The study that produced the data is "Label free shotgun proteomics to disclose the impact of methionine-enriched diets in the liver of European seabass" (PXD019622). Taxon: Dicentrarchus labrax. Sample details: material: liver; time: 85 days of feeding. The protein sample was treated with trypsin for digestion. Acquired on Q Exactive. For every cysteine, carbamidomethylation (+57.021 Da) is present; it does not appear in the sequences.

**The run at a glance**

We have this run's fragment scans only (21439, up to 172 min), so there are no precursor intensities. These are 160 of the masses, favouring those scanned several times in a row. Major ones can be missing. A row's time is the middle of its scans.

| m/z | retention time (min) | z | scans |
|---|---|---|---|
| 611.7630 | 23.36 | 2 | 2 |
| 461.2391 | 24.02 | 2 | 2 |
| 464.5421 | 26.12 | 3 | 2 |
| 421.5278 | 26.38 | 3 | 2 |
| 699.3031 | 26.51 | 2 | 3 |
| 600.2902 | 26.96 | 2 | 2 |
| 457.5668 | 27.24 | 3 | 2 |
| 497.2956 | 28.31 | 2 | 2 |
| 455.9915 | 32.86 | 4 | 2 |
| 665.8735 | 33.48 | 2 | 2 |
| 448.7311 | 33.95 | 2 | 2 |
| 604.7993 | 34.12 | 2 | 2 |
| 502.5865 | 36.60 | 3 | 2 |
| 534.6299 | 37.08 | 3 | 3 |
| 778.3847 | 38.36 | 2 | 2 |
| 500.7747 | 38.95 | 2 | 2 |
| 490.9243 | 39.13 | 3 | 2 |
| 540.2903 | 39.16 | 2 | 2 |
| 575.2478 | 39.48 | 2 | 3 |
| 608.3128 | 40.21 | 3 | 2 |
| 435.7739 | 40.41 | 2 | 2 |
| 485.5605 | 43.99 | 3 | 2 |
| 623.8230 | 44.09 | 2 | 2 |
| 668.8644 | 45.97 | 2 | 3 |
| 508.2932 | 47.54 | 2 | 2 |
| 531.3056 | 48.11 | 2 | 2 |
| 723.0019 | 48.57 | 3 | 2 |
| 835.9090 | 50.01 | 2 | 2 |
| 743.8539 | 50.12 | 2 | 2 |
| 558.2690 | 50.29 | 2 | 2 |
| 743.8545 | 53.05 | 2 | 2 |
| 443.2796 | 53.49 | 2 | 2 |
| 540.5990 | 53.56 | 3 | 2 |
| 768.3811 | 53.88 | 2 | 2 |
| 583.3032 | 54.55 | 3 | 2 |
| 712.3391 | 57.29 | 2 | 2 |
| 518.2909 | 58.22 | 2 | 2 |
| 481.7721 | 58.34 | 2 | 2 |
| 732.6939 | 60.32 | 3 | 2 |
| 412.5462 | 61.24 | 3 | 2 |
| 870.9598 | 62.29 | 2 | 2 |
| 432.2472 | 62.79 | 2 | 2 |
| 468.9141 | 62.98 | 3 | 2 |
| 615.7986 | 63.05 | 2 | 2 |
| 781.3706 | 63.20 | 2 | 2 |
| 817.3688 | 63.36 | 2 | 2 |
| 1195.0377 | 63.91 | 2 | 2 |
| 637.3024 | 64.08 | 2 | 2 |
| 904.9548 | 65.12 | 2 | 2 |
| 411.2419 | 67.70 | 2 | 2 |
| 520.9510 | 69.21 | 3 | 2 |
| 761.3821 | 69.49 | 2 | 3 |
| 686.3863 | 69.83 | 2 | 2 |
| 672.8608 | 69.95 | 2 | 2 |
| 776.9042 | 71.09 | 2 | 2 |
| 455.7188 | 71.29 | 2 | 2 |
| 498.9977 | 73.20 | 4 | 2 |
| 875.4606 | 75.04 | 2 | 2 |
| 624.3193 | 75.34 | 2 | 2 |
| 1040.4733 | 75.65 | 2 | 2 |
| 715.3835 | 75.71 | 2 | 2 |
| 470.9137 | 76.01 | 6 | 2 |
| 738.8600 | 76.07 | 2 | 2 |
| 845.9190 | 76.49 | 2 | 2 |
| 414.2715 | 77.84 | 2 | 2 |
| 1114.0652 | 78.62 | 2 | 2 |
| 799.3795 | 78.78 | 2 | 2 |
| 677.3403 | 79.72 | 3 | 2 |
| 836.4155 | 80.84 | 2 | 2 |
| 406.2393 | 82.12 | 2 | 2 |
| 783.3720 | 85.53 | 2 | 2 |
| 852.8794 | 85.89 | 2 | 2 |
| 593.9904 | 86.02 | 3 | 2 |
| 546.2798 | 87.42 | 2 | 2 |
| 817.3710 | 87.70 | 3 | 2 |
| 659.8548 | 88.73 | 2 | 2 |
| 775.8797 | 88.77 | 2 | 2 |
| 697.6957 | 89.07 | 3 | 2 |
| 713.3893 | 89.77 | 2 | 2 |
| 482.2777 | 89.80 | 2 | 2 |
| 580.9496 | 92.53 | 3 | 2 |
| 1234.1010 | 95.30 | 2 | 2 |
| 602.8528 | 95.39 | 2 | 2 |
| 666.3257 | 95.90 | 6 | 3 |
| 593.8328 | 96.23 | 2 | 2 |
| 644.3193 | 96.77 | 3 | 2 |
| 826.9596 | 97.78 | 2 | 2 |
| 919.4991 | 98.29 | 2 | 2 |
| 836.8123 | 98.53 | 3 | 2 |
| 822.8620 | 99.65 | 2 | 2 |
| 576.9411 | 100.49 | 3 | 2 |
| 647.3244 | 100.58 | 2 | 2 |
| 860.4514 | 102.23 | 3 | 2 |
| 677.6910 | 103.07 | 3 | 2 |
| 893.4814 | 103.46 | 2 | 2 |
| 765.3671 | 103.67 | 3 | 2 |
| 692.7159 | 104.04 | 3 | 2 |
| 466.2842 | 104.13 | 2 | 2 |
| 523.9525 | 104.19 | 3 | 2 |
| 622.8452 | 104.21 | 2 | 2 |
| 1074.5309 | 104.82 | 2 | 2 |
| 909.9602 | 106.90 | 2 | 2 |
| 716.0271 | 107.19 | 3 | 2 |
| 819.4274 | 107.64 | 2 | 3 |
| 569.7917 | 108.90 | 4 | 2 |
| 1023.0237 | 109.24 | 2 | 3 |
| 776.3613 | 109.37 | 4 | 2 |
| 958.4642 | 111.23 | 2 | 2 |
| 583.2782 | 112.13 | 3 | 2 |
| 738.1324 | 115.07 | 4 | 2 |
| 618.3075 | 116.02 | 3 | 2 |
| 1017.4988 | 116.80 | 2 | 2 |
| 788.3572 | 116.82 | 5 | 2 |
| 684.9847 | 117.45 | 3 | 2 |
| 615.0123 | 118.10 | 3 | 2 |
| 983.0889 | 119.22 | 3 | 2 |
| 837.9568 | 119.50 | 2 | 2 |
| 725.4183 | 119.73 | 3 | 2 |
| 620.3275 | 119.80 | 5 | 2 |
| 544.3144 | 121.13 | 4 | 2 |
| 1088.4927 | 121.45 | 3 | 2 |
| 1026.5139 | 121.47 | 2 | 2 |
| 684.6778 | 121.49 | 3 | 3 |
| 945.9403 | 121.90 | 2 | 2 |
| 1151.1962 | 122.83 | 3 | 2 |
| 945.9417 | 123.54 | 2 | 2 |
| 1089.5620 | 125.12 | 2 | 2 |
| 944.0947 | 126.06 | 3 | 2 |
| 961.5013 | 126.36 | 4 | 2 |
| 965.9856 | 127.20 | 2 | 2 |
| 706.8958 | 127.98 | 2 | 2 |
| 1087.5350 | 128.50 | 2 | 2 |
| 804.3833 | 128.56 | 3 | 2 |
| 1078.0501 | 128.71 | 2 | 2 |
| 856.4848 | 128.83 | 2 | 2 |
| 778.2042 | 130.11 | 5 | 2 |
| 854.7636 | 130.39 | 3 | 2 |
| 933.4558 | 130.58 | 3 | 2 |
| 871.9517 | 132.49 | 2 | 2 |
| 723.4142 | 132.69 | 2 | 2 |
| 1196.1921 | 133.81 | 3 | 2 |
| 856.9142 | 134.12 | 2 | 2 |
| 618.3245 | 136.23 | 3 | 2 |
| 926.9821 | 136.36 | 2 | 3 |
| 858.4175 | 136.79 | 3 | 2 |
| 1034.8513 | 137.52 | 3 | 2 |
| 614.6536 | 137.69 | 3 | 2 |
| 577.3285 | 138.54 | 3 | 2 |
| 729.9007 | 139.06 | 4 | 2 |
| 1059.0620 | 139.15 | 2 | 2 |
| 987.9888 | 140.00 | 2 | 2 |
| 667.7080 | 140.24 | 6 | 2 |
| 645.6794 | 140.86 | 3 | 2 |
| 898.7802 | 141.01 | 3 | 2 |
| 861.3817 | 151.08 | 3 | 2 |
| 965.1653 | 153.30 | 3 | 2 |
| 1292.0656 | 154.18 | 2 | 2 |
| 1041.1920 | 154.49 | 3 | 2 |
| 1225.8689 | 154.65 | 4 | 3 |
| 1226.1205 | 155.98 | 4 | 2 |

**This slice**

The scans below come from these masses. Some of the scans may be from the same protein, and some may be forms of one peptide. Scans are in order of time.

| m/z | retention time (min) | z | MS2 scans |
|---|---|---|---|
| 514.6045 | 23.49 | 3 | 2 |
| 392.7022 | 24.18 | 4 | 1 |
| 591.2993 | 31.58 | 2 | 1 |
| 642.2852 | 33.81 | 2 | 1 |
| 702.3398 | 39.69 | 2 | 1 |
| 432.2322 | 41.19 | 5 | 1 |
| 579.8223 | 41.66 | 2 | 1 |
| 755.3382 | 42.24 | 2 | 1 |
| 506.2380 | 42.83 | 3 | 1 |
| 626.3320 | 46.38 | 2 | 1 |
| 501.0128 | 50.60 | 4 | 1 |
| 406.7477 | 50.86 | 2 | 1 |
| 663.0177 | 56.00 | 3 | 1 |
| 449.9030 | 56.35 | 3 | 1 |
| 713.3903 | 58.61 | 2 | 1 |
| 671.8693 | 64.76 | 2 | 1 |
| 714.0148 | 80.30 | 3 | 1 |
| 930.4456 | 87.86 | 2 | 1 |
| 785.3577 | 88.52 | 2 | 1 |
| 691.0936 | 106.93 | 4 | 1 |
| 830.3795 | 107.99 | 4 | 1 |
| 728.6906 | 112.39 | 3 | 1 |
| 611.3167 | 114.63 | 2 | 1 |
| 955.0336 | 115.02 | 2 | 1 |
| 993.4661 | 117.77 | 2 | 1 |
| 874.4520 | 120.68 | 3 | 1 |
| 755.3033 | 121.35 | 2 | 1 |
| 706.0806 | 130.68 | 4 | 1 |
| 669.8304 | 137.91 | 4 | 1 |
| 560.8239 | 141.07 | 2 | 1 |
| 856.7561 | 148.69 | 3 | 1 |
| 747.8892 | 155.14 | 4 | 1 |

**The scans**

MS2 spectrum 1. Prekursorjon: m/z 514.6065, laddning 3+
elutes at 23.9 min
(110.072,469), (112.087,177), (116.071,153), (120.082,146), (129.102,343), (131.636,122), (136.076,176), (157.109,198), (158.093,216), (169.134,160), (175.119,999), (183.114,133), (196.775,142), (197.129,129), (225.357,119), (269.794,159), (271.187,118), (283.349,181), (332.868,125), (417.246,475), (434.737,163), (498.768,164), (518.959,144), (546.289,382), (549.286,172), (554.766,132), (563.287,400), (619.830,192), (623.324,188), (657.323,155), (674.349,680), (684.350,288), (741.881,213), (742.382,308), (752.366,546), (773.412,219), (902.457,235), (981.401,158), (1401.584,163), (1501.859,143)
Peak assignments:
ion	m/z
immonium R-NH3	112.087
b2 2+	157.109
y1-NH3	158.093
y1	175.119
y3	417.246
b7 2+	434.737
b8 2+	498.768
y4	546.289
b9 2+	563.287
b10 2+	619.830
b5-NH3	623.324
y5-NH3	657.323
y5	674.349
b11 2+	684.350
b6-NH3	752.366
y6	773.412
y7	902.457
Possible peptides:
- RRPTEEVQELER (confidence 99%)
Source protein: PALM2 and AKAP2 fusion (A0A8C4F6H1)

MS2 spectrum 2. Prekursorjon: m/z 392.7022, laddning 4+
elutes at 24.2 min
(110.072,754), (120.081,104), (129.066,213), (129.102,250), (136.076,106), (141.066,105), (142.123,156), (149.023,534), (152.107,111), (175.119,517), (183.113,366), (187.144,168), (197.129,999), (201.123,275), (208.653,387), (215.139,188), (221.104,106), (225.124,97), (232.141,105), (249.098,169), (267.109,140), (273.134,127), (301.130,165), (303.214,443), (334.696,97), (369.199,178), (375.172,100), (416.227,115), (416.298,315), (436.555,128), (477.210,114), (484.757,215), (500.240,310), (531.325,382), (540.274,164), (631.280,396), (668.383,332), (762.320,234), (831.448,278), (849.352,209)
Peak assignments:
ion	m/z
immonium H	110.072
immonium Y	136.076
y1	175.119
y3 2+	208.653
a2	215.139
b2-H2O	225.124
int EH-H2O	249.098
int EH	267.109
int HY-CO	273.134
int HY	301.130
y2	303.214
y5 2+	334.696
y6 2+	416.227
y3	416.298
y7 2+	484.757
y4	531.325
y8-H2O 2+	540.274
y5	668.383
y6	831.448
Possible peptides:
- ELEVEHYHDIKR (confidence 99%)
Source protein: a variant or close relative of Spectrin beta chain (LOC127373463, A0A8C4HQD9)

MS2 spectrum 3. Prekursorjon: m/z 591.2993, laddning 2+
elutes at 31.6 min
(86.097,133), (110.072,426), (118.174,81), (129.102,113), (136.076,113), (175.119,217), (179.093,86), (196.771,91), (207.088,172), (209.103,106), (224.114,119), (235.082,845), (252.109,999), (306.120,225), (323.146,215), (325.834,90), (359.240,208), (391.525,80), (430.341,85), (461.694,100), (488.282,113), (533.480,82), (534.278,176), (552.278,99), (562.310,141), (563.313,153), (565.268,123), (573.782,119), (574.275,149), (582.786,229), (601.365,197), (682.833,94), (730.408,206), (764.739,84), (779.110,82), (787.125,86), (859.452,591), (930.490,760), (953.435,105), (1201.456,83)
Peak assignments:
ion	m/z
immonium L/I	86.097
immonium H	110.072
y1	175.119
int HA	209.103
a2	224.114
b2-NH3	235.082
b2	252.109
b3-NH3	306.120
b3	323.146
y3	359.240
y4	488.282
y9 2+	534.278
parent-NH3 2+	582.786
y5	601.365
y6	730.408
y7	859.452
y8	930.490
Possible peptides:
- NHAEELEALR (confidence 99%)
Source protein: Keratin 93 (krt94, A0A8C4ILG3) (or a close relative)

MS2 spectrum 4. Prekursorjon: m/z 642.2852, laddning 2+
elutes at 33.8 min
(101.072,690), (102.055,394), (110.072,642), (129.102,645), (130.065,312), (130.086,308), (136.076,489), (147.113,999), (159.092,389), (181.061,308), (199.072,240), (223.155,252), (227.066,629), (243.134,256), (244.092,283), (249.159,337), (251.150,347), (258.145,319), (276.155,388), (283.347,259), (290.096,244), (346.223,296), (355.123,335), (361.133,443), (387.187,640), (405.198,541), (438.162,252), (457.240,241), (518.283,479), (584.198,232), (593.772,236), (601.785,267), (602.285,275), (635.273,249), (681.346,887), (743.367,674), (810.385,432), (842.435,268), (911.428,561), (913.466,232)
Peak assignments:
ion	m/z
immonium Q	101.072
a1	102.055
y1-H2O	129.102
y1-NH3	130.086
immonium Y	136.076
y1	147.113
b2-H2O	227.066
int IE	243.134
int DQ	244.092
y2-H2O	258.145
y2	276.155
b3-H2O	355.123
y3-H2O	387.187
y3	405.198
y4	518.283
y5	681.346
y6	810.385
y7	911.428
Possible peptides:
- EDQTEYIEEK (confidence 99%)
Source protein: Heat shock protein 90, alpha (cytosolic), class B member 1 (A0A8C4IHT6)

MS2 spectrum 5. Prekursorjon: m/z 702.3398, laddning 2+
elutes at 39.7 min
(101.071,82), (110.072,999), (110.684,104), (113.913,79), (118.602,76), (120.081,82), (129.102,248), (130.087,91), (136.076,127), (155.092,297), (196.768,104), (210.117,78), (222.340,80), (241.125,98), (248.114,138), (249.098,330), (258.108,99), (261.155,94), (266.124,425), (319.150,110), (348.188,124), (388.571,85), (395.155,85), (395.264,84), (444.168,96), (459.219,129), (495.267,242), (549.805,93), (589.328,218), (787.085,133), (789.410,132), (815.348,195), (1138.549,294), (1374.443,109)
Peak assignments:
ion	m/z
immonium Q	101.071
immonium H	110.072
immonium F	120.081
y1-H2O	129.102
y1-NH3	130.087
b2-H2O	248.114
b2-NH3	249.098
y2	261.155
b2	266.124
b3-H2O	319.150
y3	348.188
y4-NH3	459.219
y5	589.328
y7	789.410
b7	815.348
y10	1138.549
Possible peptides:
- HQAFMAELQSNK (confidence 90%)
Source protein: Spectrin beta chain (LOC127373463, A0A8C4HQD9)

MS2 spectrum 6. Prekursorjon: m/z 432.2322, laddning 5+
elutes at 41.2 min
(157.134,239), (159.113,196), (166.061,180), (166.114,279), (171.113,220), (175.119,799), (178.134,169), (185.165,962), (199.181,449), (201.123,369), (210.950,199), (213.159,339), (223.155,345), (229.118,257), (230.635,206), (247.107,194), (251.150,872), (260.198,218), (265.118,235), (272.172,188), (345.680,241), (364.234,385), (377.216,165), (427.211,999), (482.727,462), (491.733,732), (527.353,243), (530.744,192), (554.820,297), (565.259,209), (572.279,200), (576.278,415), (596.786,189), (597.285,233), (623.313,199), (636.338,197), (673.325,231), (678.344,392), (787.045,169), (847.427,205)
Peak assignments:
ion	m/z
y2 2+	166.114
y1	175.119
a2	185.165
int VE-CO	201.123
b2	213.159
int LH-CO	223.155
int VE	229.118
y3 2+	230.635
int YT-H2O	247.107
int LH	251.150
int YT	265.118
y5 2+	345.680
int ILH	364.234
y6 2+	427.211
y7-H2O 2+	482.727
y7 2+	491.733
y4-NH3	572.279
y9-NH3 2+	596.786
y9-NH3 2+ M+1	597.285
y5-NH3	673.325
Possible peptides:
- VILHLKEDQVEYTEERR (confidence 90%)
Source protein: a variant or close relative of Heat shock protein 90, alpha (cytosolic), class B member 1 (A0A8C4IHT6)

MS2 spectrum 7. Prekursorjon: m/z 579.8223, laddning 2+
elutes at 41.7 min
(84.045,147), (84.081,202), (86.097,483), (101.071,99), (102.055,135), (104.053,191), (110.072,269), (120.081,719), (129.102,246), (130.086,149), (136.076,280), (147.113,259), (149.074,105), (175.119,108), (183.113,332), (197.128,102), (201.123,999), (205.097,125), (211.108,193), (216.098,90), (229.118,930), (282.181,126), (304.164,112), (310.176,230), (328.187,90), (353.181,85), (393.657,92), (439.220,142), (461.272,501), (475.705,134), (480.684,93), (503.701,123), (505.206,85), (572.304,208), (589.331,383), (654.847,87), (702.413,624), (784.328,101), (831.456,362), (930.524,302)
Peak assignments:
ion	m/z
immonium E-H2O	84.045
immonium K-NH3	84.081
immonium L/I	86.097
immonium Q	101.071
a1	102.055
y1-H2O	129.102
y1-NH3	130.086
y1	147.113
a2	201.123
b2-H2O	211.108
int QS	216.098
b2	229.118
b3-H2O	310.176
b3	328.187
b4-H2O	439.220
y4	461.272
y5-NH3	572.304
y5	589.331
y6	702.413
y7	831.456
y8	930.524
Possible peptides:
- EVVELQSQVK (confidence 99%)
Source protein: a variant or close relative of Spectrin beta chain (LOC127373463, A0A8C4HQD9)

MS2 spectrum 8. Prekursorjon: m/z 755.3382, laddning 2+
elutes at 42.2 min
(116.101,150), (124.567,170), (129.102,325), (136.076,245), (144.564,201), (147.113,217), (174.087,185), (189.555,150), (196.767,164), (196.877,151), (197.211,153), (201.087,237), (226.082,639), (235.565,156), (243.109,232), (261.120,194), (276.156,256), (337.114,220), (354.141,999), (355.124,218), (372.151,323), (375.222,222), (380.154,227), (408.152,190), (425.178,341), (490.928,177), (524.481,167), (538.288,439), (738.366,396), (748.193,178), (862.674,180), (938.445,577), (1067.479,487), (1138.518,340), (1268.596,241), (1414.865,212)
Peak assignments:
ion	m/z
y1-H2O	129.102
immonium Y	136.076
y1	147.113
int AE	201.087
b2-H2O	226.082
int NQ	243.109
y2	276.156
b3-H2O	354.141
b3-NH3	355.124
b3	372.151
y3	375.222
b4-H2O	425.178
y4	538.288
y6	738.366
y8	938.445
y9	1067.479
y10	1138.518
Possible peptides:
- ENQAEAEAEYVEK (confidence 99%)
Source protein: Propionyl-CoA carboxylase beta chain, mitochondrial (pccb, A0A8C4H9D3)

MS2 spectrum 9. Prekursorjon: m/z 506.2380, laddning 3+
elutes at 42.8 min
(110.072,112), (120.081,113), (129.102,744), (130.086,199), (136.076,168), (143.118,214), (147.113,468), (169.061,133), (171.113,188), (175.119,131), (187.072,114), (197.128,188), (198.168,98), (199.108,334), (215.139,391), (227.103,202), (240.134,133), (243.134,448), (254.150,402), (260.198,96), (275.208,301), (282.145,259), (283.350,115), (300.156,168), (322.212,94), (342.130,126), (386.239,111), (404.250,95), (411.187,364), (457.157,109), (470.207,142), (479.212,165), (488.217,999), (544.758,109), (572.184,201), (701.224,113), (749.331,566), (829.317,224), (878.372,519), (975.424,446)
Peak assignments:
ion	m/z
y1-H2O	129.102
y1-NH3	130.086
int GL-CO	143.118
y1	147.113
b2-H2O	169.061
int GL	171.113
b2	187.072
int PE-CO	199.108
int LE-CO	215.139
int PE	227.103
int LE	243.134
y2	275.208
b3-H2O	282.145
b3	300.156
int PED	342.130
y3-H2O	386.239
y3	404.250
b4-H2O	411.187
int PEDD	457.157
y8-H2O 2+	479.212
y8 2+	488.217
y9 2+	544.758
int PEDDD	572.184
int PEDDDE	701.224
y6	749.331
y7	878.372
y8	975.424
Possible peptides:
- EGLELPEDDDEKK (confidence 99%)
Source protein: a variant or close relative of Heat shock protein 90, alpha (cytosolic), class B member 1 (A0A8C4IHT6)

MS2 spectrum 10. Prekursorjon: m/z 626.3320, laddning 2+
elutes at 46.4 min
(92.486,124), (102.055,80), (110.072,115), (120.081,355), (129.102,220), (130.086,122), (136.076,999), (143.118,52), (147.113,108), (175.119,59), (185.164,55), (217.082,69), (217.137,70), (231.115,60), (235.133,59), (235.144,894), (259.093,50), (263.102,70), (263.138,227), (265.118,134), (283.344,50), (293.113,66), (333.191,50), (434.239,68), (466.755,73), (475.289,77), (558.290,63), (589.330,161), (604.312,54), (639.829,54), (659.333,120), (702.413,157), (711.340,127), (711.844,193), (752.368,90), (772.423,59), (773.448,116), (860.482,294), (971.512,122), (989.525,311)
Peak assignments:
ion	m/z
immonium E	102.055
y1-H2O	129.102
y1-NH3	130.086
immonium Y	136.076
y1	147.113
int ES	217.082
a2	235.144
b2	263.138
int YE-CO	265.118
int YE	293.113
y4	475.289
y5	589.330
y6	702.413
y7	773.448
y8	860.482
y9-H2O	971.512
y9	989.525
Possible peptides:
- VYESAINNTLK (confidence 99%)
Source protein: Cytochrome P450, family 20, subfamily A, polypeptide 1 (LOC127378669, A0A8C4DV92)

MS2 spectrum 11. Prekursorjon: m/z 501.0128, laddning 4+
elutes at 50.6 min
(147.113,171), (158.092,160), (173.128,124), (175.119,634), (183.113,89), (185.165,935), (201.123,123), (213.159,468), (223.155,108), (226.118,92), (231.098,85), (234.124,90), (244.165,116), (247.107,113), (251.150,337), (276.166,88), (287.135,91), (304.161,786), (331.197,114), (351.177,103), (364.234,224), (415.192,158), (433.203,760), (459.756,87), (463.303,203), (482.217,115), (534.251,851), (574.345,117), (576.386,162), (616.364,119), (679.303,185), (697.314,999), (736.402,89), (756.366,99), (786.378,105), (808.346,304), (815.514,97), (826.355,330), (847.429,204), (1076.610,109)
Peak assignments:
ion	m/z
y1-NH3	158.092
y1	175.119
a2	185.165
b2	213.159
int LH-CO	223.155
int TE	231.098
int LH	251.150
y2-NH3	287.135
y2	304.161
int ILH	364.234
y3-H2O	415.192
y3	433.203
b4	463.303
y4	534.251
b5	576.386
y5-H2O	679.303
y5	697.314
y6-H2O	808.346
b7-H2O	815.514
y6	826.355
b9	1076.610
Possible peptides:
- VILHLKEDQVEYTEER (confidence 99%)
Source protein: a variant or close relative of Heat shock protein 90, alpha (cytosolic), class B member 1 (A0A8C4IHT6)

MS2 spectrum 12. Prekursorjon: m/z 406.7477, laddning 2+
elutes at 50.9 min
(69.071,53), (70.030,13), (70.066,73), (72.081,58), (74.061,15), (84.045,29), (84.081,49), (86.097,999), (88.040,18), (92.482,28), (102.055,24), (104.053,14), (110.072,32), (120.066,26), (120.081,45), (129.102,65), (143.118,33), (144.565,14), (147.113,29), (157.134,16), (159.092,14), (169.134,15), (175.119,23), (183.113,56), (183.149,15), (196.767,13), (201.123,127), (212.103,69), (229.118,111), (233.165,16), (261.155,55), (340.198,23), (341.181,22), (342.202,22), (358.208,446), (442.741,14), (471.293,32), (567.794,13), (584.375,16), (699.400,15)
Peak assignments:
ion	m/z
immonium P	70.066
immonium K-NH3	84.081
immonium L/I	86.097
immonium D	88.040
y1-H2O	129.102
y1	147.113
a2	201.123
int PN	212.103
b2	229.118
y2	261.155
y3-H2O	340.198
y3-NH3	341.181
b3	342.202
y3	358.208
y4	471.293
y5	584.375
y6	699.400
Possible peptides:
- IDIIPNK (confidence 98%)
Source protein: Heat shock protein 90, alpha (cytosolic), class B member 1 (A0A8C4IHT6)

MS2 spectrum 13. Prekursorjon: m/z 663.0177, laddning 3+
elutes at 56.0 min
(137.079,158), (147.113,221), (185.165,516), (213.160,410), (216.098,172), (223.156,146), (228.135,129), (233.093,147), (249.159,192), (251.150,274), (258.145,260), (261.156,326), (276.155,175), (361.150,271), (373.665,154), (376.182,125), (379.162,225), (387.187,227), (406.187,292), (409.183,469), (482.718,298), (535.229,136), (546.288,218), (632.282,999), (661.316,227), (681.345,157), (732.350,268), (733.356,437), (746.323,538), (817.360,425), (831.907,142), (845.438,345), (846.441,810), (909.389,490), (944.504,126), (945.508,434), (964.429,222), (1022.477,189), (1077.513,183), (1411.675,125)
Relative to scan 4, the neutral mass is about 703.48 Da heavier. The peaks in common include scan 4's y1, y2 and y5.
Peak assignments:
ion	m/z
y1	147.113
a2	185.165
b2	213.160
y2-H2O	258.145
y2	276.155
y3-H2O	387.187
y5	681.345
y8-NH3	1022.477
Possible peptides:
- IVLHLKEDQTEYIEEK (confidence 90%)
Source protein: Heat shock protein 90, alpha (cytosolic), class B member 1 (A0A8C4IHT6)

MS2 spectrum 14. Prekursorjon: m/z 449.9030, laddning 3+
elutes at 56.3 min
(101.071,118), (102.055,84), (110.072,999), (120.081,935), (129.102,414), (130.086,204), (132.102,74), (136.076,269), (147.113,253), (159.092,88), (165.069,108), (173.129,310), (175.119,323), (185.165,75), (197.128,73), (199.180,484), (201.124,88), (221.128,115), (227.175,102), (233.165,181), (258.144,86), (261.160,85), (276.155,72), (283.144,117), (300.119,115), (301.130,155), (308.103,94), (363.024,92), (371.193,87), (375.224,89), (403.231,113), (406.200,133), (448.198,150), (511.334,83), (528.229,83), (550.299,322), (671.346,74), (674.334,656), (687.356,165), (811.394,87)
Peak assignments:
ion	m/z
immonium E	102.055
immonium H	110.072
immonium F	120.081
y1-H2O	129.102
y1-NH3	130.086
immonium Y	136.076
y1	147.113
a2	199.180
b2	227.175
int LF-CO	233.165
y2-H2O	258.144
int LF	261.160
y2	276.155
int PSD	300.119
int YH	301.130
y3	375.224
y7 2+	406.200
int FYH	448.198
int PSDVE	528.229
y6	674.334
y7	811.394
Possible peptides:
- ILFYHPSDVEK (confidence 99%)
Source protein: CCZ1 homolog, vacuolar protein trafficking and biogenesis associated (A0A8C4GSK4)

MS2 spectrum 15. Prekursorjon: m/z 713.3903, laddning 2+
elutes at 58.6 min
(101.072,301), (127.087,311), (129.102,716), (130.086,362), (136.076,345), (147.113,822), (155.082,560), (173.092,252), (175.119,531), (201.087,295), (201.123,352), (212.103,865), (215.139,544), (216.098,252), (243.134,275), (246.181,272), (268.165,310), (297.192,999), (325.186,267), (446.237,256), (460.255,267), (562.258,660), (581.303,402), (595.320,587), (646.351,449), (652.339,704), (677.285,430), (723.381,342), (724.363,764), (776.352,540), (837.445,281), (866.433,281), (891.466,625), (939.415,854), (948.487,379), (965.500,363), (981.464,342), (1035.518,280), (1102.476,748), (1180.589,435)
Peak assignments:
ion	m/z
immonium Q	101.072
y1-H2O	129.102
y1-NH3	130.086
y1	147.113
y2	246.181
b5	595.320
b6	724.363
b7	837.445
b8-NH3	948.487
b8	965.500
b9-NH3	1035.518
b10	1180.589
Possible peptides:
- (-17.03)-QREVVELQSQVK (confidence 99%)
Source protein: a variant or close relative of Spectrin beta chain (LOC127373463, A0A8C4HQD9)
Likely also present: GPGLYYVDSEGNR, charge 2, m/z 713.83; its peaks: b2 155.082, y1 175.119, b3 212.103, b4 325.186, y5 562.258, y6 677.285, y7 776.352, y8 939.415, y9 1102.476

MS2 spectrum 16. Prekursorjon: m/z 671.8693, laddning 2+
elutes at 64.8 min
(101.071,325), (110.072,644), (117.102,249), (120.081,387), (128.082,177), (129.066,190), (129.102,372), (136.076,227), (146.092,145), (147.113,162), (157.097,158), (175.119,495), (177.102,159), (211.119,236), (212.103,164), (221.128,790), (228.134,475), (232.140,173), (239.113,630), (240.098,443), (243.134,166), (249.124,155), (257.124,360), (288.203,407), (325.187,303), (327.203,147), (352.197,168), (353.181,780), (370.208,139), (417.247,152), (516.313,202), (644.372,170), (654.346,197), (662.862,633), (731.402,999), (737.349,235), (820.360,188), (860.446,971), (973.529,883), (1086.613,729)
Peak assignments:
ion	m/z
a1	101.071
y1	175.119
int QV	228.134
b2-H2O	239.113
b2-NH3	240.098
int LE	243.134
b2	257.124
y2	288.203
b3-H2O	352.197
b3-NH3	353.181
b3	370.208
y3	417.247
y4	516.313
y5	644.372
parent-H2O 2+	662.862
y6	731.402
y7	860.446
y8	973.529
y9	1086.613
Possible peptides:
- QQILESQVELR (confidence 99%)
Source protein: Spectrin beta chain (LOC127373463, A0A8C4HQD9)

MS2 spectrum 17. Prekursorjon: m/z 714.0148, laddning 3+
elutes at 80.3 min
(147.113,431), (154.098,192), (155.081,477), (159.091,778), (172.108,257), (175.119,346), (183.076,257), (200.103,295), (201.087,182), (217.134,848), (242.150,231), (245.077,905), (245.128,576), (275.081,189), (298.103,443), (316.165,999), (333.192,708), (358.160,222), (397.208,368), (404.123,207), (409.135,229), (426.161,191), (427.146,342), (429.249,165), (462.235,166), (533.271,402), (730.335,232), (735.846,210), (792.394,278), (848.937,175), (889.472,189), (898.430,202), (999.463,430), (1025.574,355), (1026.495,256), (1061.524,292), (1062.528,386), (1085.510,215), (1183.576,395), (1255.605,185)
Peak assignments:
ion	m/z
y1	147.113
immonium W	159.091
a2	172.108
b2-NH3	183.076
b2	200.103
int AE	201.087
int DE	245.077
b3-NH3	298.103
y2-NH3	316.165
y2	333.192
int DEL	358.160
b4-H2O	426.161
b4-NH3	427.146
y3	462.235
y4	533.271
y14 2+	735.846
y15 2+	792.394
y16 2+	848.937
y8	889.472
y10	1061.524
y10 M+1	1062.528
y12	1255.605
Possible peptides:
- QADELINTGHGDAATIAEWK (confidence 99%)
Source protein: Spectrin beta chain (LOC127373463, A0A8C4HQD9)

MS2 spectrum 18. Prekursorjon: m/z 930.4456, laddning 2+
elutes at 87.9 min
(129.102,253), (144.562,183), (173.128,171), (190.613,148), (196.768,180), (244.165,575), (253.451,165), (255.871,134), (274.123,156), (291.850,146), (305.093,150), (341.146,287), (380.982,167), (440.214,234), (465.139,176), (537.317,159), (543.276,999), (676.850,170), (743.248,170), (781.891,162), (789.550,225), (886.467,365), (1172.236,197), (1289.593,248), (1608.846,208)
Peak assignments:
ion	m/z
y1-H2O	129.102
y2	244.165
int LC	274.123
b4-H2O	341.146
b5-H2O	440.214
y5	543.276
y8	886.467
y12	1289.593
Possible peptides:
- EGATVLCGGEPFVPSDPK (confidence 60%)
- none of these (confidence 40%)
Source protein: Aldehyde dehydrogenase 9 family, member A1b (A0A8P4KI66), if the peptide is right

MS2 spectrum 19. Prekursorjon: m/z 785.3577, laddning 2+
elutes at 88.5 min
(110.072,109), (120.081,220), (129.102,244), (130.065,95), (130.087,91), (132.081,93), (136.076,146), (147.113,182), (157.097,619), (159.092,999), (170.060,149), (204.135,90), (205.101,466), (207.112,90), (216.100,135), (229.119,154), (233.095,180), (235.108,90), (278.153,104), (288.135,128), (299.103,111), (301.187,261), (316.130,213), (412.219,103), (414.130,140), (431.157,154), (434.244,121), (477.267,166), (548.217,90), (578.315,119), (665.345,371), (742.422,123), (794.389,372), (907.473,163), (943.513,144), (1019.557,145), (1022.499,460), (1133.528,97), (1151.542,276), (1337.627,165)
Peak assignments:
ion	m/z
y1-H2O	129.102
y1-NH3	130.087
y1	147.113
immonium W	159.092
a2	205.101
int DL	229.119
b2	233.095
int WE-CO	288.135
int WE	316.130
int WED	431.157
y4	477.267
b4	548.217
y5	578.315
y6	665.345
y7	794.389
y8	907.473
y9	1022.499
y10-H2O	1133.528
y10	1151.542
y11	1337.627
Possible peptides:
- TMWEDLESTTQTK (confidence 99%)
Source protein: Spectrin beta chain (LOC127373463, A0A8C4HQD9)

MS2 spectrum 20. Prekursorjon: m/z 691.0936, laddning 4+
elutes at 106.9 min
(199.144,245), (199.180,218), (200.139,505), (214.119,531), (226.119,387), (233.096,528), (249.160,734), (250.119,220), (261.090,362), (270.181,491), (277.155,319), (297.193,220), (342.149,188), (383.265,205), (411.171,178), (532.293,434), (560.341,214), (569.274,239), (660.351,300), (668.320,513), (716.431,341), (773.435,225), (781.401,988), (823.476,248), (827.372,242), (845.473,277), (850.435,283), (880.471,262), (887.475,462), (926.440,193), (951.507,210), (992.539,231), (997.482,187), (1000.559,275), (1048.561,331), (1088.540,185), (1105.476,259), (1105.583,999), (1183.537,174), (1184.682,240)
Peak assignments:
ion	m/z
a2	233.096
b2	261.090
b3-H2O	342.149
y5	560.341
b5-H2O	569.274
y7	716.431
y8	845.473
y9	992.539
Possible peptides:
- EMVNLPDTRPEMVAADFEGVKDAVK (confidence 60%)
- none of these (confidence 40%)
Source protein: NADPH:adrenodoxin oxidoreductase, mitochondrial (fdxr, A0A8C4DV11), if the peptide is right
Likely also present: YLGPAVLMQAYR, charge 2, m/z 691.37; its peaks: b2 277.155, y5 668.320, y6 781.401, y7 880.471, y8 951.507, y9 1048.561, y10 1105.583

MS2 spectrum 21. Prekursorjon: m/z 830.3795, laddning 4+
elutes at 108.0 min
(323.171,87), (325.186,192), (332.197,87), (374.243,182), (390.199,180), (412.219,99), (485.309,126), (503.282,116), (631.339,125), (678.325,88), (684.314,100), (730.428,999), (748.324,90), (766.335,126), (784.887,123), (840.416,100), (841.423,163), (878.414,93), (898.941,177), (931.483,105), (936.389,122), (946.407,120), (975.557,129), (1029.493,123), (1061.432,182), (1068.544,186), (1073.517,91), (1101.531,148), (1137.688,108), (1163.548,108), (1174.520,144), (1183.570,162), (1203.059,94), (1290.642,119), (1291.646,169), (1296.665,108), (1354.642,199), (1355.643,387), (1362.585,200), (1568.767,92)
Peak assignments:
ion	m/z
y3	390.199
y4	503.282
y5	631.339
b9-H2O	748.324
b9	766.335
y14 2+	784.887
y15 2+	841.423
y16 2+	898.941
y8	931.483
b11-H2O	936.389
y19 2+	1029.493
y9	1068.544
y21 2+	1101.531
y10	1183.570
y23-NH3 2+	1203.059
y11	1296.665
y14	1568.767
Possible peptides:
- TVSSGYGGGMGYGSGGFDLSNALDHSNVQLNEK (confidence 90%)
Source protein: Keratin 93 (krt94, A0A8C4ILG3) (or a close relative)

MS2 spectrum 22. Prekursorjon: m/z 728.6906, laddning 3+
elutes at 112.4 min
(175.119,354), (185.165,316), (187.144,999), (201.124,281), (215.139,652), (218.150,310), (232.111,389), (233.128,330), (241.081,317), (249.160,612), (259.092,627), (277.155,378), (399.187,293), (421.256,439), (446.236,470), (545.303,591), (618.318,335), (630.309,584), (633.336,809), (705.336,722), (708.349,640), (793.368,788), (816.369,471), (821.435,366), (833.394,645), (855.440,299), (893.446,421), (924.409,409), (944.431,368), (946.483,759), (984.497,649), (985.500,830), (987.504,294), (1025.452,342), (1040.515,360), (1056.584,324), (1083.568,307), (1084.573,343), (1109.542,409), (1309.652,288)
Peak assignments:
ion	m/z
a2	187.144
y2-NH3	201.124
b2	215.139
y2	218.150
y4	446.236
y5	545.303
y6	705.336
y7-NH3	816.369
y7	833.394
y8	946.483
y9	1109.542
y11	1309.652
Possible peptides:
- TLNCSNIASLYLQCVNNAK with an M+1 precursor (confidence 95%)
Source protein: Coiled-coil-helix-coiled-coil-helix domain containing 3a (chchd3a, A0A8P4KI91)

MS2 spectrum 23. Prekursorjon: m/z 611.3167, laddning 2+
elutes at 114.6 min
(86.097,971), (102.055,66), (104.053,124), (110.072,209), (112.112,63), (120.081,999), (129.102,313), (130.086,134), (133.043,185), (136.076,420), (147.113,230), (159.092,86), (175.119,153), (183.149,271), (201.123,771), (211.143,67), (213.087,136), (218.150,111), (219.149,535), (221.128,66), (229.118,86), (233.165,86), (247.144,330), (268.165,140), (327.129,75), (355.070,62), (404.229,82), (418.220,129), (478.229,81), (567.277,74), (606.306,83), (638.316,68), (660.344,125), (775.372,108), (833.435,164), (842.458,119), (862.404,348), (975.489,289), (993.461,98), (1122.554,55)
Peak assignments:
ion	m/z
immonium L/I	86.097
immonium E	102.055
immonium F	120.081
immonium W	159.092
y1	175.119
int LS	201.123
a2	219.149
b2	247.144
y3	418.220
y5	660.344
y6	775.372
y7	862.404
y8	975.489
y9	1122.554
Possible peptides:
- VFLSDLEWGR (confidence 99%)
Source protein: NACHT domain-containing protein (nlrx1, A0A8P4FXS9)
Likely also present: DICGGLMAWAK, charge 2, m/z 611.29; its peaks: y1 147.113, y2 218.150, b2 229.118, y3 404.229, y5 606.306, y8 833.435, y9 993.461

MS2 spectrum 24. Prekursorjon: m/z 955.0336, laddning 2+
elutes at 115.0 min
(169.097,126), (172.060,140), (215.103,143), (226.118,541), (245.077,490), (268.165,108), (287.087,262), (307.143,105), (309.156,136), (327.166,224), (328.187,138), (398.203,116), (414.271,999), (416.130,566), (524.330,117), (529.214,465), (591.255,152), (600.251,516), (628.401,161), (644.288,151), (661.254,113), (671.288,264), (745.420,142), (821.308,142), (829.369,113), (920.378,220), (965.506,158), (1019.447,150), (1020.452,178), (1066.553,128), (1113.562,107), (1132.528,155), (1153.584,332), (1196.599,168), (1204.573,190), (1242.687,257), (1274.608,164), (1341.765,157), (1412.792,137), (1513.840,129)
Peak assignments:
ion	m/z
b3	268.165
int PQT-H2O	309.156
int PQT	327.166
int PQTA	398.203
y4	414.271
y6	628.401
y11	1242.687
y12	1341.765
y13	1412.792
y14	1513.840
Possible peptides:
- GLPQTAVCNLNITLPAVK (confidence 90%)
Source protein: Ankyrin-3 (ANK3, E6ZHZ4)

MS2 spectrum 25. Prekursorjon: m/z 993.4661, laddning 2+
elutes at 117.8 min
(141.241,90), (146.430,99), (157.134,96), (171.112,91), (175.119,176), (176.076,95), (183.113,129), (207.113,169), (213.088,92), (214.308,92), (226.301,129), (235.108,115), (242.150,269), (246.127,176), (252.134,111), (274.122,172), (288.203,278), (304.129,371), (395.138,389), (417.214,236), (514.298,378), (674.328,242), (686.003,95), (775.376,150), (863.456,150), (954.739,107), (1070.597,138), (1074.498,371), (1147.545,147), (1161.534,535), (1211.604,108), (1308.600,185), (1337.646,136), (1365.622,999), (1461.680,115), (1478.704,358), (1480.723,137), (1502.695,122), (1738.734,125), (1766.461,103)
Peak assignments:
ion	m/z
int LG	171.112
y1	175.119
a2	207.113
b2	235.108
int CL-CO	246.127
int CL	274.122
y2	288.203
b3	395.138
y4	514.298
y5	674.328
y6	775.376
y9	1074.498
y10	1161.534
y11	1308.600
y12	1365.622
y13-NH3	1461.680
y13	1478.704
Possible peptides:
- SFCLLGFSGNQTCPELR (confidence 99%)
Source protein: Cytochrome P450, family 20, subfamily A, polypeptide 1 (LOC127378669, A0A8C4DV92)

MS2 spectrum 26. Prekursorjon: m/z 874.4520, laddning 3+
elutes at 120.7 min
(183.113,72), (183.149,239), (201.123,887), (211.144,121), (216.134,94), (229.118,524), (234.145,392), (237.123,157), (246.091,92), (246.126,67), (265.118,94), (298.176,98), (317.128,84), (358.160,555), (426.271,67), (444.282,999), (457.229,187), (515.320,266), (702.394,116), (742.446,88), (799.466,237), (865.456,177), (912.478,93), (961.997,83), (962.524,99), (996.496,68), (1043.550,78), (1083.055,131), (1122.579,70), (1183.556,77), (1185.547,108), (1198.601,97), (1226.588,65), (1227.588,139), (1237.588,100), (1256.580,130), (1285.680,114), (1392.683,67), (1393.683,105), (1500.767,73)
Peak assignments:
ion	m/z
int PI-CO	183.149
a2	201.123
int PI	211.144
y2-H2O	216.134
b2	229.118
y2	234.145
int PLS	298.176
b3	358.160
y4-H2O	426.271
y4	444.282
b4	457.229
y5	515.320
y7	742.446
y8	799.466
b8	912.478
y17 2+	961.997
y9	962.524
y19 2+	1083.055
y11	1237.588
b11	1285.680
Possible peptides:
- DIEVLEGRPIYVDCYGNLAPLSK (confidence 99%)
Source protein: Ankyrin-3 (ANK3, E6ZHZ4)
Likely also present: RGFEVLYMTEPIDEYCVQQLK, charge 3, m/z 873.42; its peaks: b6 702.394, b7 865.456, b8 996.496, b10 1226.588, y11 1392.683

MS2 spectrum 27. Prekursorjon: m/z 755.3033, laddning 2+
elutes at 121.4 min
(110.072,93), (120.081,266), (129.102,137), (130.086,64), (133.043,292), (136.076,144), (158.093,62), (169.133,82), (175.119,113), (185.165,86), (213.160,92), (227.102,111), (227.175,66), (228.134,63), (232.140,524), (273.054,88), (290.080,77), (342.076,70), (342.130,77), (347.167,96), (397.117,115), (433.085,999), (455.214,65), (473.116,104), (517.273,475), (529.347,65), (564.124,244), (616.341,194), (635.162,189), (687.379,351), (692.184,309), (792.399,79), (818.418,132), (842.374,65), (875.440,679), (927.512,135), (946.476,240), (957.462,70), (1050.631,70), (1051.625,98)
Peak assignments: -
Possible peptides: no confident match

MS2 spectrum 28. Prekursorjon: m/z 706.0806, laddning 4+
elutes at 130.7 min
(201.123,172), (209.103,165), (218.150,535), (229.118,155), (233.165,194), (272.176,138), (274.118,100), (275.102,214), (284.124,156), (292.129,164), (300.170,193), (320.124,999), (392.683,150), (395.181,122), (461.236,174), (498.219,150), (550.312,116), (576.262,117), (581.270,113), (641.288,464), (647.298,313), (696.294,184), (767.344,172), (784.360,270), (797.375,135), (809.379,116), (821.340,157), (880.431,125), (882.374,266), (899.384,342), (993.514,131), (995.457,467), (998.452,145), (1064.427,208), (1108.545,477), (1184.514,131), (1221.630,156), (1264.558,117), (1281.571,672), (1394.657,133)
Peak assignments:
ion	m/z
y2-NH3	201.123
int AH	209.103
y2	218.150
int LD	229.118
int WI-CO	272.176
int PGE	284.124
a3	292.129
int WI	300.170
b3	320.124
y7 2+	392.683
int AHW	395.181
y4	461.236
int PGEVD	498.219
int HWIL	550.312
y5	576.262
y12 2+	641.288
y6	647.298
y7	784.360
y8	899.384
y9	998.452
y11	1184.514
y12	1281.571
y13	1394.657
Possible peptides:
- DGFLDGSEVAHWILPGEVDHADNEAK (confidence 90%)
Source protein: EF-hand domain-containing protein (rcn3, A0A8C4DRV7)

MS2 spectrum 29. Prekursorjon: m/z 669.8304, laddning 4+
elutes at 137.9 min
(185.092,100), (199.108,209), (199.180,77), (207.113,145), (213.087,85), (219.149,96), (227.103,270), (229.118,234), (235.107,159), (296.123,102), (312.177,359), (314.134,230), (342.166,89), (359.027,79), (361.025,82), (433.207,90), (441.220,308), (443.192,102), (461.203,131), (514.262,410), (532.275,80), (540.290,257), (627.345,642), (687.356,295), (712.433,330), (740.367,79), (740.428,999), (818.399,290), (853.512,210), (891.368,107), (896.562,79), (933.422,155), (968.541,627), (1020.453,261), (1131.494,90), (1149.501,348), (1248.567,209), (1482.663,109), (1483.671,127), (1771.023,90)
Peak assignments:
ion	m/z
int DP-CO	185.092
int PE-CO	199.108
int SF-CO	207.113
int DP	213.087
int PE	227.103
int VE	229.118
int SF	235.107
int PES-H2O	296.123
y2	312.177
int PES	314.134
y3	441.220
int PESF	461.203
b4	514.262
y4	540.290
b5	627.345
y5	687.356
a6	712.433
b6	740.428
y6	818.399
b7	853.512
y7	933.422
b8	968.541
y8	1020.453
y9-H2O	1131.494
y9	1149.501
y10	1248.567
y12	1482.663
y12 M+1	1483.671
Possible peptides:
- ERVELLLDPESFVESDMFVEHR (confidence 98%)
Source protein: Propionyl-CoA carboxylase beta chain, mitochondrial (pccb, A0A8C4H9D3)

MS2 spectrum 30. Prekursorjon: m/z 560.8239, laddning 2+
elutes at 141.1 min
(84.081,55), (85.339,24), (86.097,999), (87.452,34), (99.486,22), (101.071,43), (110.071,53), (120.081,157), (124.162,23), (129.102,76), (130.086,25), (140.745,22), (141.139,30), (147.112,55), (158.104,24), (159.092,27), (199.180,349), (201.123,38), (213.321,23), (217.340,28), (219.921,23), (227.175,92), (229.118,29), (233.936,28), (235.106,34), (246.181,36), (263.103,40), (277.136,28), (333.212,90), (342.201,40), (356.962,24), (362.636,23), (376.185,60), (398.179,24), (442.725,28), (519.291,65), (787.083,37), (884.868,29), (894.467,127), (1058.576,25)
Peak assignments:
ion	m/z
immonium K-NH3	84.081
immonium L/I	86.097
immonium F	120.081
y1-H2O	129.102
y1-NH3	130.086
y1	147.112
immonium W	159.092
a2	199.180
int LD-CO	201.123
b2	227.175
int LD	229.118
int DF-CO	235.106
y2	246.181
int DF	263.103
y3	333.212
b3	342.201
int LDF	376.185
y4	519.291
y7	894.467
Possible peptides:
- LLDFLWSVK (confidence 99%)
Source protein: Protein farnesyltransferase subunit beta (fntb, A0A8C4HJ16)

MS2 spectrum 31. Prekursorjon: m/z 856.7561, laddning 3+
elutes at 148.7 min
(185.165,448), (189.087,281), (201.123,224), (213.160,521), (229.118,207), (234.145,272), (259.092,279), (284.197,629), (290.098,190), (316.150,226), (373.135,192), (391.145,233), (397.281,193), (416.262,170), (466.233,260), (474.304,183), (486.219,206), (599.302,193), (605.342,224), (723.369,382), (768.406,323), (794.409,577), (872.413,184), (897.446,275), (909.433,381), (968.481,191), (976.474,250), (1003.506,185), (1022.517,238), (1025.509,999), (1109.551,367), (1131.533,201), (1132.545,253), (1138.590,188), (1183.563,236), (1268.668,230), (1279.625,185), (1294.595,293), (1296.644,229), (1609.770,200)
Peak assignments:
ion	m/z
b2	259.092
y3	416.262
y8	1003.506
y18 2+	1025.509
y9	1132.545
y10	1279.625
Possible peptides:
- EEIFGPVMSVLSFETEEEVLQR (confidence 90%)
Source protein: Aldehyde dehydrogenase 9 family, member A1b (A0A8P4KI66)

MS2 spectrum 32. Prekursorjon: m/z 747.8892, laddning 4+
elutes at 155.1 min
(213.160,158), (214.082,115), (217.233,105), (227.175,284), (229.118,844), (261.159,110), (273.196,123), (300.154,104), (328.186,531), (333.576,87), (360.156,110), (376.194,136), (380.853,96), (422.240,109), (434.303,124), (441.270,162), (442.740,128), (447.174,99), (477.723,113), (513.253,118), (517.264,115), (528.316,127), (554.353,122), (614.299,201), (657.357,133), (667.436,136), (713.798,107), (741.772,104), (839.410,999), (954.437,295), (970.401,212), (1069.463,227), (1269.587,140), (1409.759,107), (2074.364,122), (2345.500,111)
Peak assignments:
ion	m/z
int LV	213.160
int IL	227.175
b2	229.118
int LF	261.159
b3	328.186
y3	376.194
b4	441.270
y8 2+	477.723
y4	513.253
b5	554.353
y5	614.299
b6	667.436
y7	839.410
y8	954.437
y9	1069.463
y11	1269.587
Possible peptides:
- DLVILLFETALLSSGFSLDDPQTHSNR (confidence 90%)
Source protein: Heat shock protein 90, alpha (cytosolic), class B member 1 (A0A8C4IHT6)

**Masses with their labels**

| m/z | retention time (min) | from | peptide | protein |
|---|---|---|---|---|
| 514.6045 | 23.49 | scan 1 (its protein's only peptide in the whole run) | RRPTEEVQELER | PALM2 and AKAP2 fusion (A0A8C4F6H1) (rests on one peptide) |
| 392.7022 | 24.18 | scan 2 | ELEVEHYHDIKR | a variant or close relative of Spectrin beta chain (A0A8C4HQD9) |
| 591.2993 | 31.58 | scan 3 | NHAEELEALR | krt94 (or a close relative) |
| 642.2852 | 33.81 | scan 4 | EDQTEYIEEK | Heat shock protein 90, alpha (cytosolic), class B member 1 (A0A8C4IHT6) |
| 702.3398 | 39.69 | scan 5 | HQAFMAELQSNK | Spectrin beta chain (A0A8C4HQD9) |
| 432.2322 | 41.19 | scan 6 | VILHLKEDQVEYTEERR | a variant or close relative of Heat shock protein 90, alpha (cytosolic), class B member 1 (A0A8C4IHT6) |
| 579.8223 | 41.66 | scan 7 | EVVELQSQVK | a variant or close relative of Spectrin beta chain (A0A8C4HQD9) |
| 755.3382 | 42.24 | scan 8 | ENQAEAEAEYVEK | pccb |
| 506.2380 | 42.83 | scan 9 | EGLELPEDDDEKK | a variant or close relative of Heat shock protein 90, alpha (cytosolic), class B member 1 (A0A8C4IHT6) |
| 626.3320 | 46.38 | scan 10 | VYESAINNTLK | Cytochrome P450, family 20, subfamily A, polypeptide 1 (A0A8C4DV92) |
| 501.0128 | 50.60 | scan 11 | VILHLKEDQVEYTEER | a variant or close relative of Heat shock protein 90, alpha (cytosolic), class B member 1 (A0A8C4IHT6) |
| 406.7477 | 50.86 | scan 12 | IDIIPNK | Heat shock protein 90, alpha (cytosolic), class B member 1 (A0A8C4IHT6) |
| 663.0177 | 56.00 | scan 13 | IVLHLKEDQTEYIEEK | Heat shock protein 90, alpha (cytosolic), class B member 1 (A0A8C4IHT6) |
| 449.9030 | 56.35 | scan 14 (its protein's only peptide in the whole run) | ILFYHPSDVEK | CCZ1 homolog, vacuolar protein trafficking and biogenesis associated (A0A8C4GSK4) (rests on one peptide) |
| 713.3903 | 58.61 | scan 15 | (-17.03)-QREVVELQSQVK | a variant or close relative of Spectrin beta chain (A0A8C4HQD9) |
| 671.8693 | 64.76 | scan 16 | QQILESQVELR | Spectrin beta chain (A0A8C4HQD9) |
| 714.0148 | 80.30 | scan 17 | QADELINTGHGDAATIAEWK | Spectrin beta chain (A0A8C4HQD9) |
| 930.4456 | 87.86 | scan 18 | EGATVLCGGEPFVPSDPK (uncertain) | Aldehyde dehydrogenase 9 family, member A1b (A0A8P4KI66), if the peptide is right |
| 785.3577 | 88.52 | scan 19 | TMWEDLESTTQTK | Spectrin beta chain (A0A8C4HQD9) |
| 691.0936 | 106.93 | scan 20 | EMVNLPDTRPEMVAADFEGVKDAVK (uncertain) | fdxr, if the peptide is right |
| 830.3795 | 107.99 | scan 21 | TVSSGYGGGMGYGSGGFDLSNALDHSNVQLNEK | krt94 (or a close relative) |
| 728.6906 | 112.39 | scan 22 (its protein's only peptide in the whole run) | TLNCSNIASLYLQCVNNAK with an M+1 precursor | chchd3a (rests on one peptide) |
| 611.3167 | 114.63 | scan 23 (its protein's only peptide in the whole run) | VFLSDLEWGR | nlrx1 (rests on one peptide) |
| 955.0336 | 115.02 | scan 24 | GLPQTAVCNLNITLPAVK | ANK3 |
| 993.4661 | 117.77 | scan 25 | SFCLLGFSGNQTCPELR | Cytochrome P450, family 20, subfamily A, polypeptide 1 (A0A8C4DV92) |
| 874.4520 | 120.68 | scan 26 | DIEVLEGRPIYVDCYGNLAPLSK | ANK3 |
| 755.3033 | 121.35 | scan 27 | unassigned | - |
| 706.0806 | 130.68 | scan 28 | DGFLDGSEVAHWILPGEVDHADNEAK | rcn3 |
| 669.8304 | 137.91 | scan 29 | ERVELLLDPESFVESDMFVEHR | pccb |
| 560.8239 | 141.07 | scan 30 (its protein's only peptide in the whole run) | LLDFLWSVK | fntb (rests on one peptide) |
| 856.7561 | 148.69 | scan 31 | EEIFGPVMSVLSFETEEEVLQR | Aldehyde dehydrogenase 9 family, member A1b (A0A8P4KI66) |
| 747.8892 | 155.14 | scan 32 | DLVILLFETALLSSGFSLDDPQTHSNR | Heat shock protein 90, alpha (cytosolic), class B member 1 (A0A8C4IHT6) |

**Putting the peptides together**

- Scans 2, 5, 7, 15, 16, 17 and 19: 7 peptides of Spectrin beta chain (LOC127373463, A0A8C4HQD9) or of its close relatives.
- Scans 3 and 21: 2 peptides of Keratin 93 (krt94, A0A8C4ILG3). These scans cover residues 49-81 and 217-226 of its 410 residues.
- Scans 4, 6, 9, 11, 12, 13 and 32: 7 peptides of Heat shock protein 90, alpha (cytosolic), class B member 1 (A0A8C4IHT6) or of its close relatives.
- Scans 8 and 29: 2 peptides of Propionyl-CoA carboxylase beta chain, mitochondrial (pccb, A0A8C4H9D3). These scans cover residues 89-110 and 498-510 of its 560 residues.
- Scans 10 and 25: 2 peptides of Cytochrome P450, family 20, subfamily A, polypeptide 1 (LOC127378669, A0A8C4DV92). These scans cover residues 127-137 and 397-413 of its 462 residues.
- Scans 24 and 26: 2 peptides of Ankyrin-3 (ANK3, E6ZHZ4). These scans cover residues 1365-1387 and 1432-1449 of its 4688 residues.